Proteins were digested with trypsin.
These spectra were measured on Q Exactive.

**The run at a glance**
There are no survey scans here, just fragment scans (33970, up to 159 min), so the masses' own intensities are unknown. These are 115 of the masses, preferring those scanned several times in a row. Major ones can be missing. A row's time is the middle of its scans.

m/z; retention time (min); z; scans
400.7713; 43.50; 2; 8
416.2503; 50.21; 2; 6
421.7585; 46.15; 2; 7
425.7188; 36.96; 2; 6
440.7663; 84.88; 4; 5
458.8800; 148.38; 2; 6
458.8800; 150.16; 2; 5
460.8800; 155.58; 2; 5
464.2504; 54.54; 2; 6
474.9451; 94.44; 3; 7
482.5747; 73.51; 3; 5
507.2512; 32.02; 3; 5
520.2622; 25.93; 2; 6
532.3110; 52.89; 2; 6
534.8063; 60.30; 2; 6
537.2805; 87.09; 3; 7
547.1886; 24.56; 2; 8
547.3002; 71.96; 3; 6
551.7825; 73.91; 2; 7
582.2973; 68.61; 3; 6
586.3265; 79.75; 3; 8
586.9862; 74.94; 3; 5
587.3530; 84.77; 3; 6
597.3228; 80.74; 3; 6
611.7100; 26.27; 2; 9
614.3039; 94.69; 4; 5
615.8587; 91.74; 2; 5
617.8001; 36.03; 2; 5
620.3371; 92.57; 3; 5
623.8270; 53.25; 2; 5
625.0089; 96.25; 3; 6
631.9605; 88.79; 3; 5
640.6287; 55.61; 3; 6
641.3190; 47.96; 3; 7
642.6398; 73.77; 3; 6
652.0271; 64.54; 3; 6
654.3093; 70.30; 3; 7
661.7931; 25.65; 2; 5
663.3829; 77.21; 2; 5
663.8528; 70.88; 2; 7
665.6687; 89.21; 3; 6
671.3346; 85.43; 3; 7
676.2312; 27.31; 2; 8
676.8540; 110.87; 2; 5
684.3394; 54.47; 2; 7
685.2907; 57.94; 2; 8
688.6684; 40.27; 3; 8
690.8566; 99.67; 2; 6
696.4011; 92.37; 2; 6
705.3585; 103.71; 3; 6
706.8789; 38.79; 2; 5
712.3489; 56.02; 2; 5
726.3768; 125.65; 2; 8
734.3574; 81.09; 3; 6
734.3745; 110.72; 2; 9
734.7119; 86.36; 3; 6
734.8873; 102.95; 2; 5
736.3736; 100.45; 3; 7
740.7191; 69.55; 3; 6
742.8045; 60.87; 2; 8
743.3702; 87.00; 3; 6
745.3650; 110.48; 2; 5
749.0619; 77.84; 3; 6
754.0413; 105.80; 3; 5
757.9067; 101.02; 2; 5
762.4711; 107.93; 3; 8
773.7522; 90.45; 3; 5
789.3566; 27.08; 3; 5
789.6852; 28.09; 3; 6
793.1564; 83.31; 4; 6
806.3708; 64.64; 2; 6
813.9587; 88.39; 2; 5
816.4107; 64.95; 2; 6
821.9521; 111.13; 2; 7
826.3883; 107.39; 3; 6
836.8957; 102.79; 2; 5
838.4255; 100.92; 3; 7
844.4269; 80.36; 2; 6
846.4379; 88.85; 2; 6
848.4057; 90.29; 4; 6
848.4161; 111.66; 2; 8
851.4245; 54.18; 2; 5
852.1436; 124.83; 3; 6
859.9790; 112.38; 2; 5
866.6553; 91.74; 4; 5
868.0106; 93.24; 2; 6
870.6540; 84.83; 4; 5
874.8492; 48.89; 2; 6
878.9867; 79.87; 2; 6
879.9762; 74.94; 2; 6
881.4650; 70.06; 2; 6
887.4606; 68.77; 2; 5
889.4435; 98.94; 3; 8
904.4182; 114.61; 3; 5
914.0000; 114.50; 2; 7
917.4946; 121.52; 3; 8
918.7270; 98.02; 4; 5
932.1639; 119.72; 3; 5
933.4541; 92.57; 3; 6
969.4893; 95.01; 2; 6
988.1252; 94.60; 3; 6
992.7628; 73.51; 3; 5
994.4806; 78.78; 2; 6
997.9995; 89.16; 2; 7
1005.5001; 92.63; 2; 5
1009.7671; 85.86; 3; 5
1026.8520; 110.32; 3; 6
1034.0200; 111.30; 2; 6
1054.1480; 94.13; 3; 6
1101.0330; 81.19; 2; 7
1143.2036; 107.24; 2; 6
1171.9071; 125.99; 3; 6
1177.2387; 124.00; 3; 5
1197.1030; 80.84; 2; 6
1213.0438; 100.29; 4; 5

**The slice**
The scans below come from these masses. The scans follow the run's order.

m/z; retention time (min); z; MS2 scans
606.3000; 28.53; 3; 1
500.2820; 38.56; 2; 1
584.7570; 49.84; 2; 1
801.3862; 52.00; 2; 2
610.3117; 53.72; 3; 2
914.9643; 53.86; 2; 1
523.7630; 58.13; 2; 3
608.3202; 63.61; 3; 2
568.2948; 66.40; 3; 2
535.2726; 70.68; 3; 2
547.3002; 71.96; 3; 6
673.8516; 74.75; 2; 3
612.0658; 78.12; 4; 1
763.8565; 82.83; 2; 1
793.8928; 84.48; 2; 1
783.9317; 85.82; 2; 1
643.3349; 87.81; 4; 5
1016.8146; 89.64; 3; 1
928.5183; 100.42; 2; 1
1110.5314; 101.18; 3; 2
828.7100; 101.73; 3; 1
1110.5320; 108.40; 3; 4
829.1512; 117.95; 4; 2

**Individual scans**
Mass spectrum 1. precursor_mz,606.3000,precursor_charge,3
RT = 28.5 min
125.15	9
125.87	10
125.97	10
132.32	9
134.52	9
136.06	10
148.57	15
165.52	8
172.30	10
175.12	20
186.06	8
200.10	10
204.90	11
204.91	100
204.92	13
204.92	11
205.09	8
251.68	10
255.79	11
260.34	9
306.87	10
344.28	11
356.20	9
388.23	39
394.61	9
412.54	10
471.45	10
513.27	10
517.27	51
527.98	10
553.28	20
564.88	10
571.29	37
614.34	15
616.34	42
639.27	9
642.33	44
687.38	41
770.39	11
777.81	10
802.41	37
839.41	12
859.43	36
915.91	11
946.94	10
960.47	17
Top hit: RQAAGSAQSTGDAVEVNR - 0.99
Fragment matches:
175.12  y1
200.10  int(QA)
356.20  b3
388.23  y3
517.27  y4
553.28  b6-H2O
571.29  b6
614.34  a7
616.34  y5
642.33  b7
687.38  y6
770.39  b8
802.41  y7
839.41  b9-H2O
859.43  y8
960.47  y9

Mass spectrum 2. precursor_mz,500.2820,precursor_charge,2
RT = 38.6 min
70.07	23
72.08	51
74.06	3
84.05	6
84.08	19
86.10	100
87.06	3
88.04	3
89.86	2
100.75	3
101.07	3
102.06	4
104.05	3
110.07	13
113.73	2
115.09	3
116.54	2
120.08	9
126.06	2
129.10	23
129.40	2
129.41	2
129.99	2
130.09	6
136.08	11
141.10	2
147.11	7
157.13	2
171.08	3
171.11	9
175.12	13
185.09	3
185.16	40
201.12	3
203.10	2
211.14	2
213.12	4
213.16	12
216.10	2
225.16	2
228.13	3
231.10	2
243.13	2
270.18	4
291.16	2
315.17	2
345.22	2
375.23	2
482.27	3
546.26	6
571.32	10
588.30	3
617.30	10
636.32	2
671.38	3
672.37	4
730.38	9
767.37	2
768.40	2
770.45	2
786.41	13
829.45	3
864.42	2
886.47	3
Top hit: IGVLANQER - 0.80 / something unlisted - 0.20
Fragment matches:
72.08  Imm-V
84.05  Imm-E-H2O
86.10  Imm-L/I
87.06  Imm-N
101.07  Imm-Q
102.06  Imm-E
171.11  b2
175.12  y1
185.16  int(VL-CO)
213.16  int(VL)
270.18  b3
546.26  y4
617.30  y5
730.38  y6
829.45  y7
886.47  y8

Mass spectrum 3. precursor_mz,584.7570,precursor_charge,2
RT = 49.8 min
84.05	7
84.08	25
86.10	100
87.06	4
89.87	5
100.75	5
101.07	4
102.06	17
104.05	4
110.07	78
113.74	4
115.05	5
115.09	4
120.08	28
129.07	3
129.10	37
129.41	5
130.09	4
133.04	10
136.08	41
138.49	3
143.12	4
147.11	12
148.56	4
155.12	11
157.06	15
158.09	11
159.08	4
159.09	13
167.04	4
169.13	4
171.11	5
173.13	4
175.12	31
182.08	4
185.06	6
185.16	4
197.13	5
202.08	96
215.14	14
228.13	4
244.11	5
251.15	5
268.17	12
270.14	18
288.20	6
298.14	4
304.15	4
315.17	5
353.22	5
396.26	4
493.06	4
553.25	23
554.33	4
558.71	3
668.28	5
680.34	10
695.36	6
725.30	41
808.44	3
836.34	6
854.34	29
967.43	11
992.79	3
Top hit: SNLEGDFQCR - 0.99
Fragment matches:
84.05  Imm-E-H2O
86.10  Imm-L/I
87.06  Imm-N
101.07  Imm-Q
102.06  Imm-E
120.08  Imm-F
158.09  y1-NH3
175.12  y1
185.06  b2-NH3
202.08  b2
228.13  int(NL)
298.14  b3-NH3
315.17  b3
553.25  y4
668.28  y5
725.30  y6
836.34  y7-H2O
854.34  y7
967.43  y8

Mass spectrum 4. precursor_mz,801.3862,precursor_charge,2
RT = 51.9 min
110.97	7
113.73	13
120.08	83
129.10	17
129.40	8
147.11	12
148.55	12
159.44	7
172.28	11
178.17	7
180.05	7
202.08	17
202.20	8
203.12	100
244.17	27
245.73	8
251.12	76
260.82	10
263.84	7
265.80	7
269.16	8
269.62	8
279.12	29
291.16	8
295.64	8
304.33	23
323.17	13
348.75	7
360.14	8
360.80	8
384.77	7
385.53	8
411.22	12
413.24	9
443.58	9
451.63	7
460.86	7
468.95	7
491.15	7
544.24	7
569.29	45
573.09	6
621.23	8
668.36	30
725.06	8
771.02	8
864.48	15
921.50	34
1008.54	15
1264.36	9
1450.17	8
Top hit: FMNSNSGPVVGTTYK - 0.99
Fragment matches:
120.08  Imm-F
129.10  y1-H2O
147.11  y1
202.08  int(NS)
251.12  a2
279.12  b2
411.22  y3
569.29  y5
668.36  y6
864.48  y8
921.50  y9
1008.54  y10

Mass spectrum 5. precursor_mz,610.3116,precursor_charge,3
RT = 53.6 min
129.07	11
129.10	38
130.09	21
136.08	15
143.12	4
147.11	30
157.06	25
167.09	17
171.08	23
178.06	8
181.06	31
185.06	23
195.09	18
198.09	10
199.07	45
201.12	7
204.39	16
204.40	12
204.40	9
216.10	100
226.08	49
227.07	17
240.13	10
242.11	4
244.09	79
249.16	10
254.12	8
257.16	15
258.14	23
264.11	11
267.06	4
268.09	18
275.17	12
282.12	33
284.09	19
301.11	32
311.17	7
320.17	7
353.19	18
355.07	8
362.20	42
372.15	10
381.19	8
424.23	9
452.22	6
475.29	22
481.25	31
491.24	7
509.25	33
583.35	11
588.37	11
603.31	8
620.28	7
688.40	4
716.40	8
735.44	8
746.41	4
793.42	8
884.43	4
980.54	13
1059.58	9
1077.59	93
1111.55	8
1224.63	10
Top hit: NEGAVSGHPGSTFLLSQK - 0.99
Fragment matches:
129.07  int(GA)
129.10  y1-H2O
130.09  y1-NH3
147.11  y1
167.09  int(GH-CO)
195.09  int(GH)
201.12  int(LS)
216.10  a2
226.08  b2-H2O
227.07  b2-NH3
242.11  int(PGS)
244.09  b2
257.16  y2-H2O
258.14  y2-NH3
264.11  int(SGH-H2O)
275.17  y2
282.12  int(SGH)
284.09  b3-NH3
301.11  b3
362.20  y3
372.15  b4
381.19  int(VSGH)
475.29  y4
588.37  y5
603.31  int(PGSTFL)
735.44  y6
793.42  y16++
980.54  y9
1059.58  y10-H2O
1077.59  y10

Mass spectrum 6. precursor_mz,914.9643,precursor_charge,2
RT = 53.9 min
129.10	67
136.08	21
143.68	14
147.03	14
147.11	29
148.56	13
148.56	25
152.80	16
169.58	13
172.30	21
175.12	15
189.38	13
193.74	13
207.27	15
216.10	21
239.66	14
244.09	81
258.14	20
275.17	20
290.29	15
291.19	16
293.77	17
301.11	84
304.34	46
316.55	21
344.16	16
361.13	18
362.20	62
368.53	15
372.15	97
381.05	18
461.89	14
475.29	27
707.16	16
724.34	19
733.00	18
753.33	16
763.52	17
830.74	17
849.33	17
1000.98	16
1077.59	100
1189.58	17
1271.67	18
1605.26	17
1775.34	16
The same neutral mass as scan 5, in a different charge state and at about the same time. Shared peaks include scan 5's b2, b3, b4, y1, y2, y3, y4 and y10.
Top hit: NEGAVSGHPGSTFLLSQK - 0.99
Fragment matches:
129.10  y1-H2O
147.11  y1
216.10  a2
244.09  b2
258.14  y2-NH3
275.17  y2
301.11  b3
344.16  a4
362.20  y3
372.15  b4
475.29  y4
1077.59  y10
1271.67  y12

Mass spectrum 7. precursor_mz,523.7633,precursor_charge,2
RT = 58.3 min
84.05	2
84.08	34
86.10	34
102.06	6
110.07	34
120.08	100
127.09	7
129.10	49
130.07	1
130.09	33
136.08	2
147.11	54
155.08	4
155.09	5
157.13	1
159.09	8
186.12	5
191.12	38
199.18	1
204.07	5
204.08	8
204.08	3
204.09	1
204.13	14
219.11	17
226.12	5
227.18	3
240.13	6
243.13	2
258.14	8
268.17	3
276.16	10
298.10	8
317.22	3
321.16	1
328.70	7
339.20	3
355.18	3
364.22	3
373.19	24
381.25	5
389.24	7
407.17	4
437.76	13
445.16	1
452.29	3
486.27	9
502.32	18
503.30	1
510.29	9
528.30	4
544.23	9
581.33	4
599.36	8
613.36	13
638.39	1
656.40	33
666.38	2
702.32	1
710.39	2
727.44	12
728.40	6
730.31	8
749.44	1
Top hit: HC(cam)FVWIGK - 0.90
Fragment matches:
84.08  Imm-K-NH3
86.10  Imm-L/I
110.07  Imm-H
120.08  Imm-F
129.10  y1-H2O
130.09  y1-NH3
147.11  y1
159.09  Imm-W
186.12  y2-H2O
204.13  y2
298.10  b2
317.22  y3
407.17  int(C(cam)FV)
445.16  b3
486.27  y4-NH3
503.30  y4
544.23  b4
702.32  a5
730.31  b5
749.44  y6

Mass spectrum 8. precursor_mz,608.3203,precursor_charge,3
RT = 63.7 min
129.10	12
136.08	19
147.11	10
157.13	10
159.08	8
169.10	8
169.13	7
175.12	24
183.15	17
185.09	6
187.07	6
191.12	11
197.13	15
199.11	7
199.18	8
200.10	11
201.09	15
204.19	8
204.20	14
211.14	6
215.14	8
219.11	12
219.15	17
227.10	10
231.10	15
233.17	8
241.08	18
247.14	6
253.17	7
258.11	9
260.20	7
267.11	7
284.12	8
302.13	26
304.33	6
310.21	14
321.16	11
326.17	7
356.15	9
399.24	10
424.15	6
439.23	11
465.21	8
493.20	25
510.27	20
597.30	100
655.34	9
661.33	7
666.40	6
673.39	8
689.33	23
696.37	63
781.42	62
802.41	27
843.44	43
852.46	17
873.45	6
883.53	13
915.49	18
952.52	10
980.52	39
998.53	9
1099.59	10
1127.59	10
Top hit: LREPLGDAQFVSATYR - 0.99
Fragment matches:
136.08  Imm-Y
159.08  int(SA)
175.12  y1
183.15  int(PL-CO)
187.07  int(DA)
191.12  b3-H2O++
199.11  int(EP-CO)
200.10  int(AQ)
211.14  int(PL)
219.15  int(FV-CO)
227.10  int(EP)
247.14  int(FV)
253.17  b2-NH3
321.16  y2-NH3
399.24  b3
439.23  y3
510.27  y4
597.30  y5
666.40  b6
696.37  y6
781.42  b7
843.44  y7
852.46  b8
952.52  a9
980.52  b9
1099.59  a10
1127.59  b10

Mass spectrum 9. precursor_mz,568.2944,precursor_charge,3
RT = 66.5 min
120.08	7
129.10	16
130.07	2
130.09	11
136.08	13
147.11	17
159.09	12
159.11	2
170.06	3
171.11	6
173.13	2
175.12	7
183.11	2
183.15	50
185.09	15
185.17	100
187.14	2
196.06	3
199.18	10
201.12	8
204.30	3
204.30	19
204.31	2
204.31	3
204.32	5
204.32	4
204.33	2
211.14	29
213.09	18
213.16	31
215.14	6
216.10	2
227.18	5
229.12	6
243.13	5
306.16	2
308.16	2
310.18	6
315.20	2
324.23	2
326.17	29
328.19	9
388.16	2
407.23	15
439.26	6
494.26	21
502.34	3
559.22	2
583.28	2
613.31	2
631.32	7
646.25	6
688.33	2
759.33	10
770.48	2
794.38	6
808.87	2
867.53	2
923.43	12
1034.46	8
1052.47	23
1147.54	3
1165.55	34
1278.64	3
Top hit: VLDPIIEEYHSPYK - 0.99
Fragment matches:
129.10  y1-H2O
130.09  y1-NH3
136.08  Imm-Y
147.11  y1
183.15  int(PI-CO)
185.09  int(SP)
185.17  a2
199.18  int(II-CO)
201.12  int(LD-CO)
211.14  int(PI)
213.09  int(DP)
213.16  b2
215.14  int(IE-CO)
227.18  int(II)
229.12  int(LD)
243.13  int(IE)
310.18  y2
324.23  int(PII)
326.17  int(LDP)
328.19  b3
388.16  int(YHS)
407.23  y3
439.26  int(LDPI)
494.26  y4
559.22  int(EEYH)
583.28  y9++
613.31  y5-H2O
631.32  y5
794.38  y6
923.43  y7
1034.46  y8-H2O
1052.47  y8
1147.54  y9-H2O
1165.55  y9
1278.64  y10

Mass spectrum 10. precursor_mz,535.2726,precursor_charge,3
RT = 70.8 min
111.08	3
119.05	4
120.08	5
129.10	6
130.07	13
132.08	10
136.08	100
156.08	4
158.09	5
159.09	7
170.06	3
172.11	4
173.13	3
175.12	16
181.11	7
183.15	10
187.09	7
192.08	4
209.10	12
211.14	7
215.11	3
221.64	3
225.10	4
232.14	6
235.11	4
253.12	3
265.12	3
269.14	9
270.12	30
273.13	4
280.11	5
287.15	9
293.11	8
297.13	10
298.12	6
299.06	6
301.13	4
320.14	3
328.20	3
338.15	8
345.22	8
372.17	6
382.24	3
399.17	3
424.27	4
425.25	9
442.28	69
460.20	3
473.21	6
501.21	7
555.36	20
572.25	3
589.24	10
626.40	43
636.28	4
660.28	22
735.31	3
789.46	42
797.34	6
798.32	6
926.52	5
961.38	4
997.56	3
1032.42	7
Top hit: QWYEAHYALPLGR - 0.99
Fragment matches:
136.08  Imm-Y
158.09  y1-NH3
159.09  Imm-W
175.12  y1
181.11  int(AH-CO)
183.15  int(LP-CO)
209.10  int(AH)
211.14  int(LP)
215.11  y2-NH3
221.64  y4++
232.14  y2
235.11  int(YA)
265.12  int(YE-CO)
273.13  int(HY-CO)
287.15  a2
293.11  int(YE)
297.13  b2-H2O
298.12  b2-NH3
301.13  int(HY)
320.14  int(EAH-H2O)
328.20  y3-NH3
338.15  int(EAH)
345.22  y3
372.17  int(AHY)
399.17  b6-H2O++
424.27  y4-H2O
425.25  y4-NH3
442.28  y4
460.20  b3-H2O
501.21  int(YEAH)
555.36  y5
589.24  b4-H2O
626.40  y6
660.28  b5-H2O
789.46  y7
797.34  b6-H2O
798.32  b6-NH3
926.52  y8
961.38  b7-NH3
997.56  y9
1032.42  b8-NH3

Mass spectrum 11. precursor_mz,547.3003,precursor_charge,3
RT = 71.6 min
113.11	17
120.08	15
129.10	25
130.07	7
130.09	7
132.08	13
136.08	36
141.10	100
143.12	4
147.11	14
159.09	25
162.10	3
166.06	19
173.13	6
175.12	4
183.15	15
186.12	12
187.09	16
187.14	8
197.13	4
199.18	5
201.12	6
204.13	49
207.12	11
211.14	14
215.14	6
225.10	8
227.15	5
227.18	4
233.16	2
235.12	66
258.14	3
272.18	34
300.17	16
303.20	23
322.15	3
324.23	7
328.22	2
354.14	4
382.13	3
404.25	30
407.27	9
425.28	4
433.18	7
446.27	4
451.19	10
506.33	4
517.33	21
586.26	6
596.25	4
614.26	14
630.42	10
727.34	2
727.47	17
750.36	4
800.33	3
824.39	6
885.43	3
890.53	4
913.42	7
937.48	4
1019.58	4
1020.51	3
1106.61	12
Top hit: IWPHSEYPLITVGK - 0.99
Fragment matches:
129.10  y1-H2O
130.09  y1-NH3
136.08  Imm-Y
147.11  y1
159.09  Imm-W
186.12  y2-H2O
204.13  y2
258.14  int(TVG)
272.18  a2
300.17  b2
303.20  y3
322.15  int(PHS)
324.23  int(PLI)
328.22  int(LIT)
354.14  int(HSE)
404.25  y4
425.28  int(PLIT)
451.19  int(PHSE)
517.33  y5
614.26  int(PHSEY)
630.42  y6
727.47  y7
750.36  b6
885.43  a7
890.53  y8
913.42  b7
1019.58  y9
1106.61  y10

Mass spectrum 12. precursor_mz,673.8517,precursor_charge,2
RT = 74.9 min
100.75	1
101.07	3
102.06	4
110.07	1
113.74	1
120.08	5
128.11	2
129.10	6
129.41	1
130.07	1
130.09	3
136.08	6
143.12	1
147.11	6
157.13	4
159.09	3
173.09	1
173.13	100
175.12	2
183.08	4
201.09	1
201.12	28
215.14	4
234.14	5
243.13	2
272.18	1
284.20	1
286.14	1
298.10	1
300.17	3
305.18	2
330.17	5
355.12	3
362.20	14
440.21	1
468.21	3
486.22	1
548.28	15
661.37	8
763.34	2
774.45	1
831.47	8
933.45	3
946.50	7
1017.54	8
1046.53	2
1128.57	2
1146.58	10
Top hit: SIEADGLLWGASK - 0.99
Fragment matches:
102.06  Imm-E
129.10  y1-H2O
130.09  y1-NH3
147.11  y1
159.09  Imm-W
173.09  int(EA-CO)
173.13  a2
183.08  int(EA-H2O)
201.09  int(EA)
201.12  b2
215.14  int(IE-CO)
234.14  y2
243.13  int(IE)
272.18  int(LW-CO)
284.20  int(GLL)
286.14  int(DGL)
300.17  int(LW)
305.18  y3
330.17  b3
362.20  y4
548.28  y5
661.37  y6
774.45  y7
831.47  y8
946.50  y9
1017.54  y10
1128.57  y11-H2O
1146.58  y11

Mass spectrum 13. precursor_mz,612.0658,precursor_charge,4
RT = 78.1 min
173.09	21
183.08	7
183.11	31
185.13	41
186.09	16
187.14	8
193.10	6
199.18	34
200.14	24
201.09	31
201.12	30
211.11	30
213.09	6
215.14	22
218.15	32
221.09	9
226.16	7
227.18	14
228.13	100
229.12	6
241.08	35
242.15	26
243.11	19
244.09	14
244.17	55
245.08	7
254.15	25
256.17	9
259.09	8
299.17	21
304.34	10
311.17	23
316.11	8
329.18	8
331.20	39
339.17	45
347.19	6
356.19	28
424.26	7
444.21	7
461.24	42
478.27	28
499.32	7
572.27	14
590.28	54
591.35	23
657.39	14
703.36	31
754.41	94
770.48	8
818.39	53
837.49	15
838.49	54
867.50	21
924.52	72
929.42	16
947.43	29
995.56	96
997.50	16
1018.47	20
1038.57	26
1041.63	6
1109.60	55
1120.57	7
Top hit: KKLEGTIGTLQEEAEDLENEAK - 0.99
Fragment matches:
200.14  y2-H2O
201.12  y2-NH3
218.15  y2
316.11  int(AED)
329.18  y3-H2O
347.19  y3
444.21  y4-NH3
461.24  y4
499.32  b4
572.27  y5-H2O
590.28  y5
657.39  b6
703.36  y6
770.48  b7
818.39  y7
929.42  y8-H2O
947.43  y8
1018.47  y9
1041.63  b10

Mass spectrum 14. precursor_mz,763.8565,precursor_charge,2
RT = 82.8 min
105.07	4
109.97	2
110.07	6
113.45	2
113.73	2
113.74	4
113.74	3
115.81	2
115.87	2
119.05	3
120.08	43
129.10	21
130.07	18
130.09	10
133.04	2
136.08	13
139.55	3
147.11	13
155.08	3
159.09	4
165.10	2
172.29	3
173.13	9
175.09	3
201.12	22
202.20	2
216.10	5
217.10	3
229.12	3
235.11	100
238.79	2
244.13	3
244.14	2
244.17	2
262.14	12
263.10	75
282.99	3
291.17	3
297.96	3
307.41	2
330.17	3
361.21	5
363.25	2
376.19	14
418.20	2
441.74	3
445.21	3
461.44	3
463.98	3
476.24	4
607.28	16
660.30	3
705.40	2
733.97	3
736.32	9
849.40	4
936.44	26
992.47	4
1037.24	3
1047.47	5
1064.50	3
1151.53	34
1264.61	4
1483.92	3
Top hit: DFLSQSLEMDVDK - 0.99
Fragment matches:
120.08  Imm-F
129.10  y1-H2O
130.09  y1-NH3
147.11  y1
173.13  int(LS-CO)
201.12  int(LS)
216.10  int(SQ)
235.11  a2
244.13  y2-H2O
262.14  y2
263.10  b2
330.17  int(SLE)
361.21  y3
376.19  b3
445.21  b4-H2O
476.24  y4
607.28  y5
660.30  b6-H2O
736.32  y6
849.40  y7
936.44  y8
1047.47  y9-NH3
1064.50  y9
1151.53  y10
1264.61  y11

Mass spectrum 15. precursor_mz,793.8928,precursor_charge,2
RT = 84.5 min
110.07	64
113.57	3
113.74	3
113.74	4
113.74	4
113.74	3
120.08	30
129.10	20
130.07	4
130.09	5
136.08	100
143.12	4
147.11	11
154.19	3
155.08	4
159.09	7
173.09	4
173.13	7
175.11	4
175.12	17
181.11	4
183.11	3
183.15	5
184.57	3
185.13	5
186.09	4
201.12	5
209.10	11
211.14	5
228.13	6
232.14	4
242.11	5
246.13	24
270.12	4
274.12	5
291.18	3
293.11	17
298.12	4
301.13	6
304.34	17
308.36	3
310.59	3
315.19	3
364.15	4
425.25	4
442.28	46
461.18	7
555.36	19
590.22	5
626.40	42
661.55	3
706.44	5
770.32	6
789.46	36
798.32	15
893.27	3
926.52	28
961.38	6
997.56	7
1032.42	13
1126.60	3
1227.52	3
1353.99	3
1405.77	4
Against scan 10, this peptide measures about 17.02 Da lighter. Shared peaks include that scan's y1, y2, y4, y5, y6, y7, y8 and y9.
Top hit: (pyro)-QWYEAHYALPLGR - 0.99
Fragment matches:
110.07  Imm-H
136.08  Imm-Y
159.09  Imm-W
175.12  y1
181.11  int(AH-CO)
183.15  int(LP-CO)
185.13  int(AL)
209.10  int(AH)
211.14  int(LP)
232.14  y2
270.12  a2
293.11  int(YE)
298.12  b2
301.13  int(HY)
364.15  int(YEA)
425.25  y4-NH3
442.28  y4
461.18  b3
555.36  y5
590.22  b4
626.40  y6
770.32  a6
789.46  y7
798.32  b6
926.52  y8
961.38  b7
997.56  y9
1032.42  b8
1126.60  y10

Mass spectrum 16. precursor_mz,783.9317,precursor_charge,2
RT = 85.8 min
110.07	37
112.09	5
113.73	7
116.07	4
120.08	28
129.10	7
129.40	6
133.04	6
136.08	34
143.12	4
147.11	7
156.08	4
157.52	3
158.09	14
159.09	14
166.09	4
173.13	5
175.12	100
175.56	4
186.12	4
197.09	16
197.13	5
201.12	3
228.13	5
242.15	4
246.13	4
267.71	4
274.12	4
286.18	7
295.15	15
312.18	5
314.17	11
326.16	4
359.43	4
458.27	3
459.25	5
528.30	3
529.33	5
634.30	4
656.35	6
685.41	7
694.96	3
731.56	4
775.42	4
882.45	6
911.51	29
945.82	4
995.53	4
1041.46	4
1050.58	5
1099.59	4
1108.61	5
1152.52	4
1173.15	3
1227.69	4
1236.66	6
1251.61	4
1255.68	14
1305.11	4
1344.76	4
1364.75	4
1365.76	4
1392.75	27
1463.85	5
Top hit: (ac)-TAVWRPELLFHR - 0.99
Fragment matches:
110.07  Imm-H
112.09  Imm-R-NH3
116.07  a1
120.08  Imm-F
158.09  y1-NH3
159.09  Imm-W
175.12  y1
197.09  b2-H2O
286.18  a3
295.15  y2-NH3
312.18  y2
314.17  b3
459.25  y3
656.35  b5
685.41  y5
775.42  parent-NH3++
882.45  b7
911.51  y7
995.53  b8
1050.58  y8-NH3
1108.61  b9
1227.69  a10
1236.66  y9-NH3
1255.68  b10
1364.75  a11
1365.76  a11 M+1
1392.75  b11

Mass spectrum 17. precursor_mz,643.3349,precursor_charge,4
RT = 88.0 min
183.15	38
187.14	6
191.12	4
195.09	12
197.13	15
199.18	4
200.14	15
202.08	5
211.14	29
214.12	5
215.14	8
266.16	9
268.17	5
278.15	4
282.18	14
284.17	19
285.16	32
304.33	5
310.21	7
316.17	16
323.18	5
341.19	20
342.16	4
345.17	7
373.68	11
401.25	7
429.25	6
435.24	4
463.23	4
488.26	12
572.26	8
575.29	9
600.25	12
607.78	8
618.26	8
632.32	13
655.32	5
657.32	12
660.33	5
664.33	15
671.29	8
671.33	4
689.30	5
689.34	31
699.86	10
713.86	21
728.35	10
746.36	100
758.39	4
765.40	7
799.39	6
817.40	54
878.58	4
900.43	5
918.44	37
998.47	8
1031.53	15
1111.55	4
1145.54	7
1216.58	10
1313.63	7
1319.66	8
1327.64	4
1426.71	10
Top hit: LPAFFENLGHSNVILTAGGGSFGHK - 0.99
Fragment matches:
183.15  a2
187.14  int(LT-CO)
195.09  int(GH)
197.13  int(LT-H2O)
202.08  int(SN)
211.14  b2
214.12  int(NV)
215.14  int(LT)
266.16  y2-H2O
282.18  b3
284.17  y2
285.16  int(NLG)
316.17  int(PAF)
323.18  y3-H2O
341.19  y3
342.16  int(FGH)
345.17  y7++
373.68  y8++
401.25  a4
429.25  b4
463.23  int(PAFF)
488.26  y4
575.29  y5
632.32  y6
655.32  b12-H2O++
664.33  b12++
671.33  y7-H2O
689.34  y7
713.86  b13++
728.35  y8-H2O
746.36  y8
799.39  y9-H2O
817.40  y9
900.43  y10-H2O
918.44  y10
1031.53  y11
1327.64  b12
1426.71  b13

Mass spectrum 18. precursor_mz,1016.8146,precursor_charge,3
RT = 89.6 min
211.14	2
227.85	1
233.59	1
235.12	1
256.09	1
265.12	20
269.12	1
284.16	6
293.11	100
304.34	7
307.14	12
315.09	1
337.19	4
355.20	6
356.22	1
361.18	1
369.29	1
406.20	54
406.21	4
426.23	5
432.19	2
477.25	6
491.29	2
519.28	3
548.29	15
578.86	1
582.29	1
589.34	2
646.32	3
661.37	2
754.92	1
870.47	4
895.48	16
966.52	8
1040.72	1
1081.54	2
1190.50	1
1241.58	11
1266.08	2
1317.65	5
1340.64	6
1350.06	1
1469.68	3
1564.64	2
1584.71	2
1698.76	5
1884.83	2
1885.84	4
Top hit: YELLPVSAAGYWNDEVC(cam)DAPHIAAVC(cam)K - 0.99
Fragment matches:
211.14  int(LP)
235.12  int(PH)
265.12  a2
284.16  int(PVS)
293.11  b2
307.14  y2
355.20  int(PVSA)
356.22  int(ELL)
406.20  b3
406.21  y3
426.23  int(PVSAA)
477.25  y4
491.29  a4
519.28  b4
548.29  y5
589.34  int(PHIAAV)
661.37  y6
895.48  y8
966.52  y9
1081.54  y10
1241.58  y11
1340.64  y12
1469.68  y13
1584.71  y14
1698.76  y15
1884.83  y16
1885.84  y16 M+1

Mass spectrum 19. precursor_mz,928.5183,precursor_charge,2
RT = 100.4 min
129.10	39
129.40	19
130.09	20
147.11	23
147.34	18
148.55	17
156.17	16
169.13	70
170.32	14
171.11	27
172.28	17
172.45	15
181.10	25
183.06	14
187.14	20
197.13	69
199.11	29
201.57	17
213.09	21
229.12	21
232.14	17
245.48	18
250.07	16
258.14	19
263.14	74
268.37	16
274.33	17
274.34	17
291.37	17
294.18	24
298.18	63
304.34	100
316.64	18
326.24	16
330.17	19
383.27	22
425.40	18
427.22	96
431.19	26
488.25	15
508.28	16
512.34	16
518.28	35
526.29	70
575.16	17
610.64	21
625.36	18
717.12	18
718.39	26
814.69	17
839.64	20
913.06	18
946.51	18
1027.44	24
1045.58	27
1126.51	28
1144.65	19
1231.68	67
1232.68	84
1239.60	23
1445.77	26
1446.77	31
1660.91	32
Top hit: VPTIDVSVVDLTVELEK - 0.99
Fragment matches:
129.10  y1-H2O
130.09  y1-NH3
147.11  y1
169.13  a2
197.13  b2
258.14  y2-H2O
298.18  b3
330.17  int(TID)
427.22  int(PTID)
508.28  b5-H2O
518.28  y4
526.29  b5
625.36  b6
718.39  y6
946.51  y8
1045.58  y9
1144.65  y10
1231.68  y11
1232.68  y11 M+1
1445.77  y13
1446.77  y13 M+1

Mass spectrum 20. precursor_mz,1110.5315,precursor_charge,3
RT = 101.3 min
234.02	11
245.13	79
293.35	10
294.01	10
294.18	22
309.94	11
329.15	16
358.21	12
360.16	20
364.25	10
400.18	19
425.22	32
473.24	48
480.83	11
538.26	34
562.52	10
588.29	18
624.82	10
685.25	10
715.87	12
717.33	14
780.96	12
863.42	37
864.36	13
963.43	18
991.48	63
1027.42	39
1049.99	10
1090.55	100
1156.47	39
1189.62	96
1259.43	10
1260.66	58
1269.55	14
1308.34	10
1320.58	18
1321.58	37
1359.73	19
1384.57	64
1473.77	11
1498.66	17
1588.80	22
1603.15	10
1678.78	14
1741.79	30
Top hit: ASLEHPEVQVVAVNDPFIDLEYM(ox)EYMFK - 0.99
Fragment matches:
245.13  int(PF)
294.18  y2
329.15  int(VND)
358.21  int(PFI)
360.16  int(DPF)
400.18  int(AVND)
425.22  y3
473.24  int(DPFI)
538.26  b5
588.29  y4
717.33  y5
863.42  b8
864.36  y6
963.43  y7-CH4SO
991.48  b9
1027.42  y7
1090.55  b10
1156.47  y8
1189.62  b11
1260.66  b12
1269.55  y9
1320.58  y10-CH4SO
1359.73  b13
1384.57  y10
1473.77  b14
1588.80  b15
1741.79  y13

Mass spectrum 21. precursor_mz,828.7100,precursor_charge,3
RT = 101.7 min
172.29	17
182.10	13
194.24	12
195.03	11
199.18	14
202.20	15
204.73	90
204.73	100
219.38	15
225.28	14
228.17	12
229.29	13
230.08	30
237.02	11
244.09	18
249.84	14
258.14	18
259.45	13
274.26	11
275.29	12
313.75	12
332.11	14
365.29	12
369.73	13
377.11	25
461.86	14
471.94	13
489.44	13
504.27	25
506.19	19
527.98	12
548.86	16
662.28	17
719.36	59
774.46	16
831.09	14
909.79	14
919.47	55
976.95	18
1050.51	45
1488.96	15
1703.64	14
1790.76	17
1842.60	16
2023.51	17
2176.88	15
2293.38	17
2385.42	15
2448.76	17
Top hit: unidentified

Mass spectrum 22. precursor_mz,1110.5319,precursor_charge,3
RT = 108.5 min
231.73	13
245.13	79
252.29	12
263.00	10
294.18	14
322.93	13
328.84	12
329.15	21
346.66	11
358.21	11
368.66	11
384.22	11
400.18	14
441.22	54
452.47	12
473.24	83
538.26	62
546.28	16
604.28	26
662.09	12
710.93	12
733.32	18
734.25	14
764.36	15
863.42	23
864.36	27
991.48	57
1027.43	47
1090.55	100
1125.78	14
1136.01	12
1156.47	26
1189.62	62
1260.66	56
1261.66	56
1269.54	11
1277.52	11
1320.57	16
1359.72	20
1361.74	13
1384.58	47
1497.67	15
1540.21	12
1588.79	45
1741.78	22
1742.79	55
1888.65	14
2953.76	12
The same precursor as scan 20, but 7 min later. A modification may sit on another residue here, which would move the fragments between the two sites. Shared peaks include scan 20's b15, y2, y6, y7, y8, y9, y10 and y13.
Top hit: ASLEHPEVQVVAVNDPFIDLEYMEYM(ox)FK - 0.99
Fragment matches:
245.13  int(PF)
294.18  y2
329.15  int(VND)
358.21  int(PFI)
384.22  int(VAVN)
400.18  int(AVND)
441.22  y3
473.24  int(DPFI)
538.26  b5
604.28  y4
733.32  y5
764.36  b7
863.42  b8
864.36  y6
991.48  b9
1027.43  y7
1090.55  b10
1156.47  y8
1189.62  b11
1260.66  b12
1261.66  b12 M+1
1269.54  y9
1359.72  b13
1384.58  y10
1497.67  y11
1588.79  b15
1741.78  y13

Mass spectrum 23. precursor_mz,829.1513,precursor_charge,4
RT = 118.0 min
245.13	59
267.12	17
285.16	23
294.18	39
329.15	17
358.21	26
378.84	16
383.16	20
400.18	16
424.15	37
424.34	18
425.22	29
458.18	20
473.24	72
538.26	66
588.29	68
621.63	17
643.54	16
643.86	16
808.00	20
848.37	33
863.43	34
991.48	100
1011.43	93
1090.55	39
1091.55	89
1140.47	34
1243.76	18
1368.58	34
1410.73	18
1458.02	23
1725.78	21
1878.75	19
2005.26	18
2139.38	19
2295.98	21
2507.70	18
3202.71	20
Compared with scan 20, the neutral mass is about 16.00 Da lighter. The peaks in common include scan 20's b5, b8, b9, b10, y2, y3 and y4. Moved by the same mass: scan 20's y6 to 848.37, y7 to 1011.43, y8 to 1140.47, y10 to 1368.58, y13 to 1725.78.
Top hit: ASLEHPEVQVVAVNDPFIDLEYMEYMFK - 0.90
Fragment matches:
245.13  int(PF)
285.16  int(AVN)
294.18  y2
329.15  int(VND)
358.21  int(PFI)
400.18  int(AVND)
424.15  int(EYM)
425.22  y3
473.24  int(DPFI)
538.26  b5
588.29  y4
848.37  y6
863.43  b8
991.48  b9
1011.43  y7
1090.55  b10
1140.47  y8
1368.58  y10
1725.78  y13

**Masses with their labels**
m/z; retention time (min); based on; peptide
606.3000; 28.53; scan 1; RQAAGSAQSTGDAVEVNR
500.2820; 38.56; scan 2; IGVLANQER (uncertain)
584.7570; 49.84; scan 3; SNLEGDFQCR
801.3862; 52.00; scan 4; FMNSNSGPVVGTTYK
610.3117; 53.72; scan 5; NEGAVSGHPGSTFLLSQK
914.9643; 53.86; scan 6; NEGAVSGHPGSTFLLSQK
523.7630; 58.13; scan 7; HC(cam)FVWIGK
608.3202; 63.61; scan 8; LREPLGDAQFVSATYR
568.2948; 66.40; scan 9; VLDPIIEEYHSPYK
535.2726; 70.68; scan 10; QWYEAHYALPLGR
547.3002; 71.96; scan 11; IWPHSEYPLITVGK
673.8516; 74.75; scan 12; SIEADGLLWGASK
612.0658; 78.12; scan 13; KKLEGTIGTLQEEAEDLENEAK
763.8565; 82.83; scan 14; DFLSQSLEMDVDK
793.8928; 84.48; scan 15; (pyro)-QWYEAHYALPLGR
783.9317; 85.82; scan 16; (ac)-TAVWRPELLFHR
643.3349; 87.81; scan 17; LPAFFENLGHSNVILTAGGGSFGHK
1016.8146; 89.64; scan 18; YELLPVSAAGYWNDEVC(cam)DAPHIAAVC(cam)K
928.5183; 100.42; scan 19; VPTIDVSVVDLTVELEK
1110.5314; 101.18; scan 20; ASLEHPEVQVVAVNDPFIDLEYM(ox)EYMFK
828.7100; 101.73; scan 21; unknown
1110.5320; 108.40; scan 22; ASLEHPEVQVVAVNDPFIDLEYMEYM(ox)FK
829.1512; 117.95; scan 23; ASLEHPEVQVVAVNDPFIDLEYMEYMFK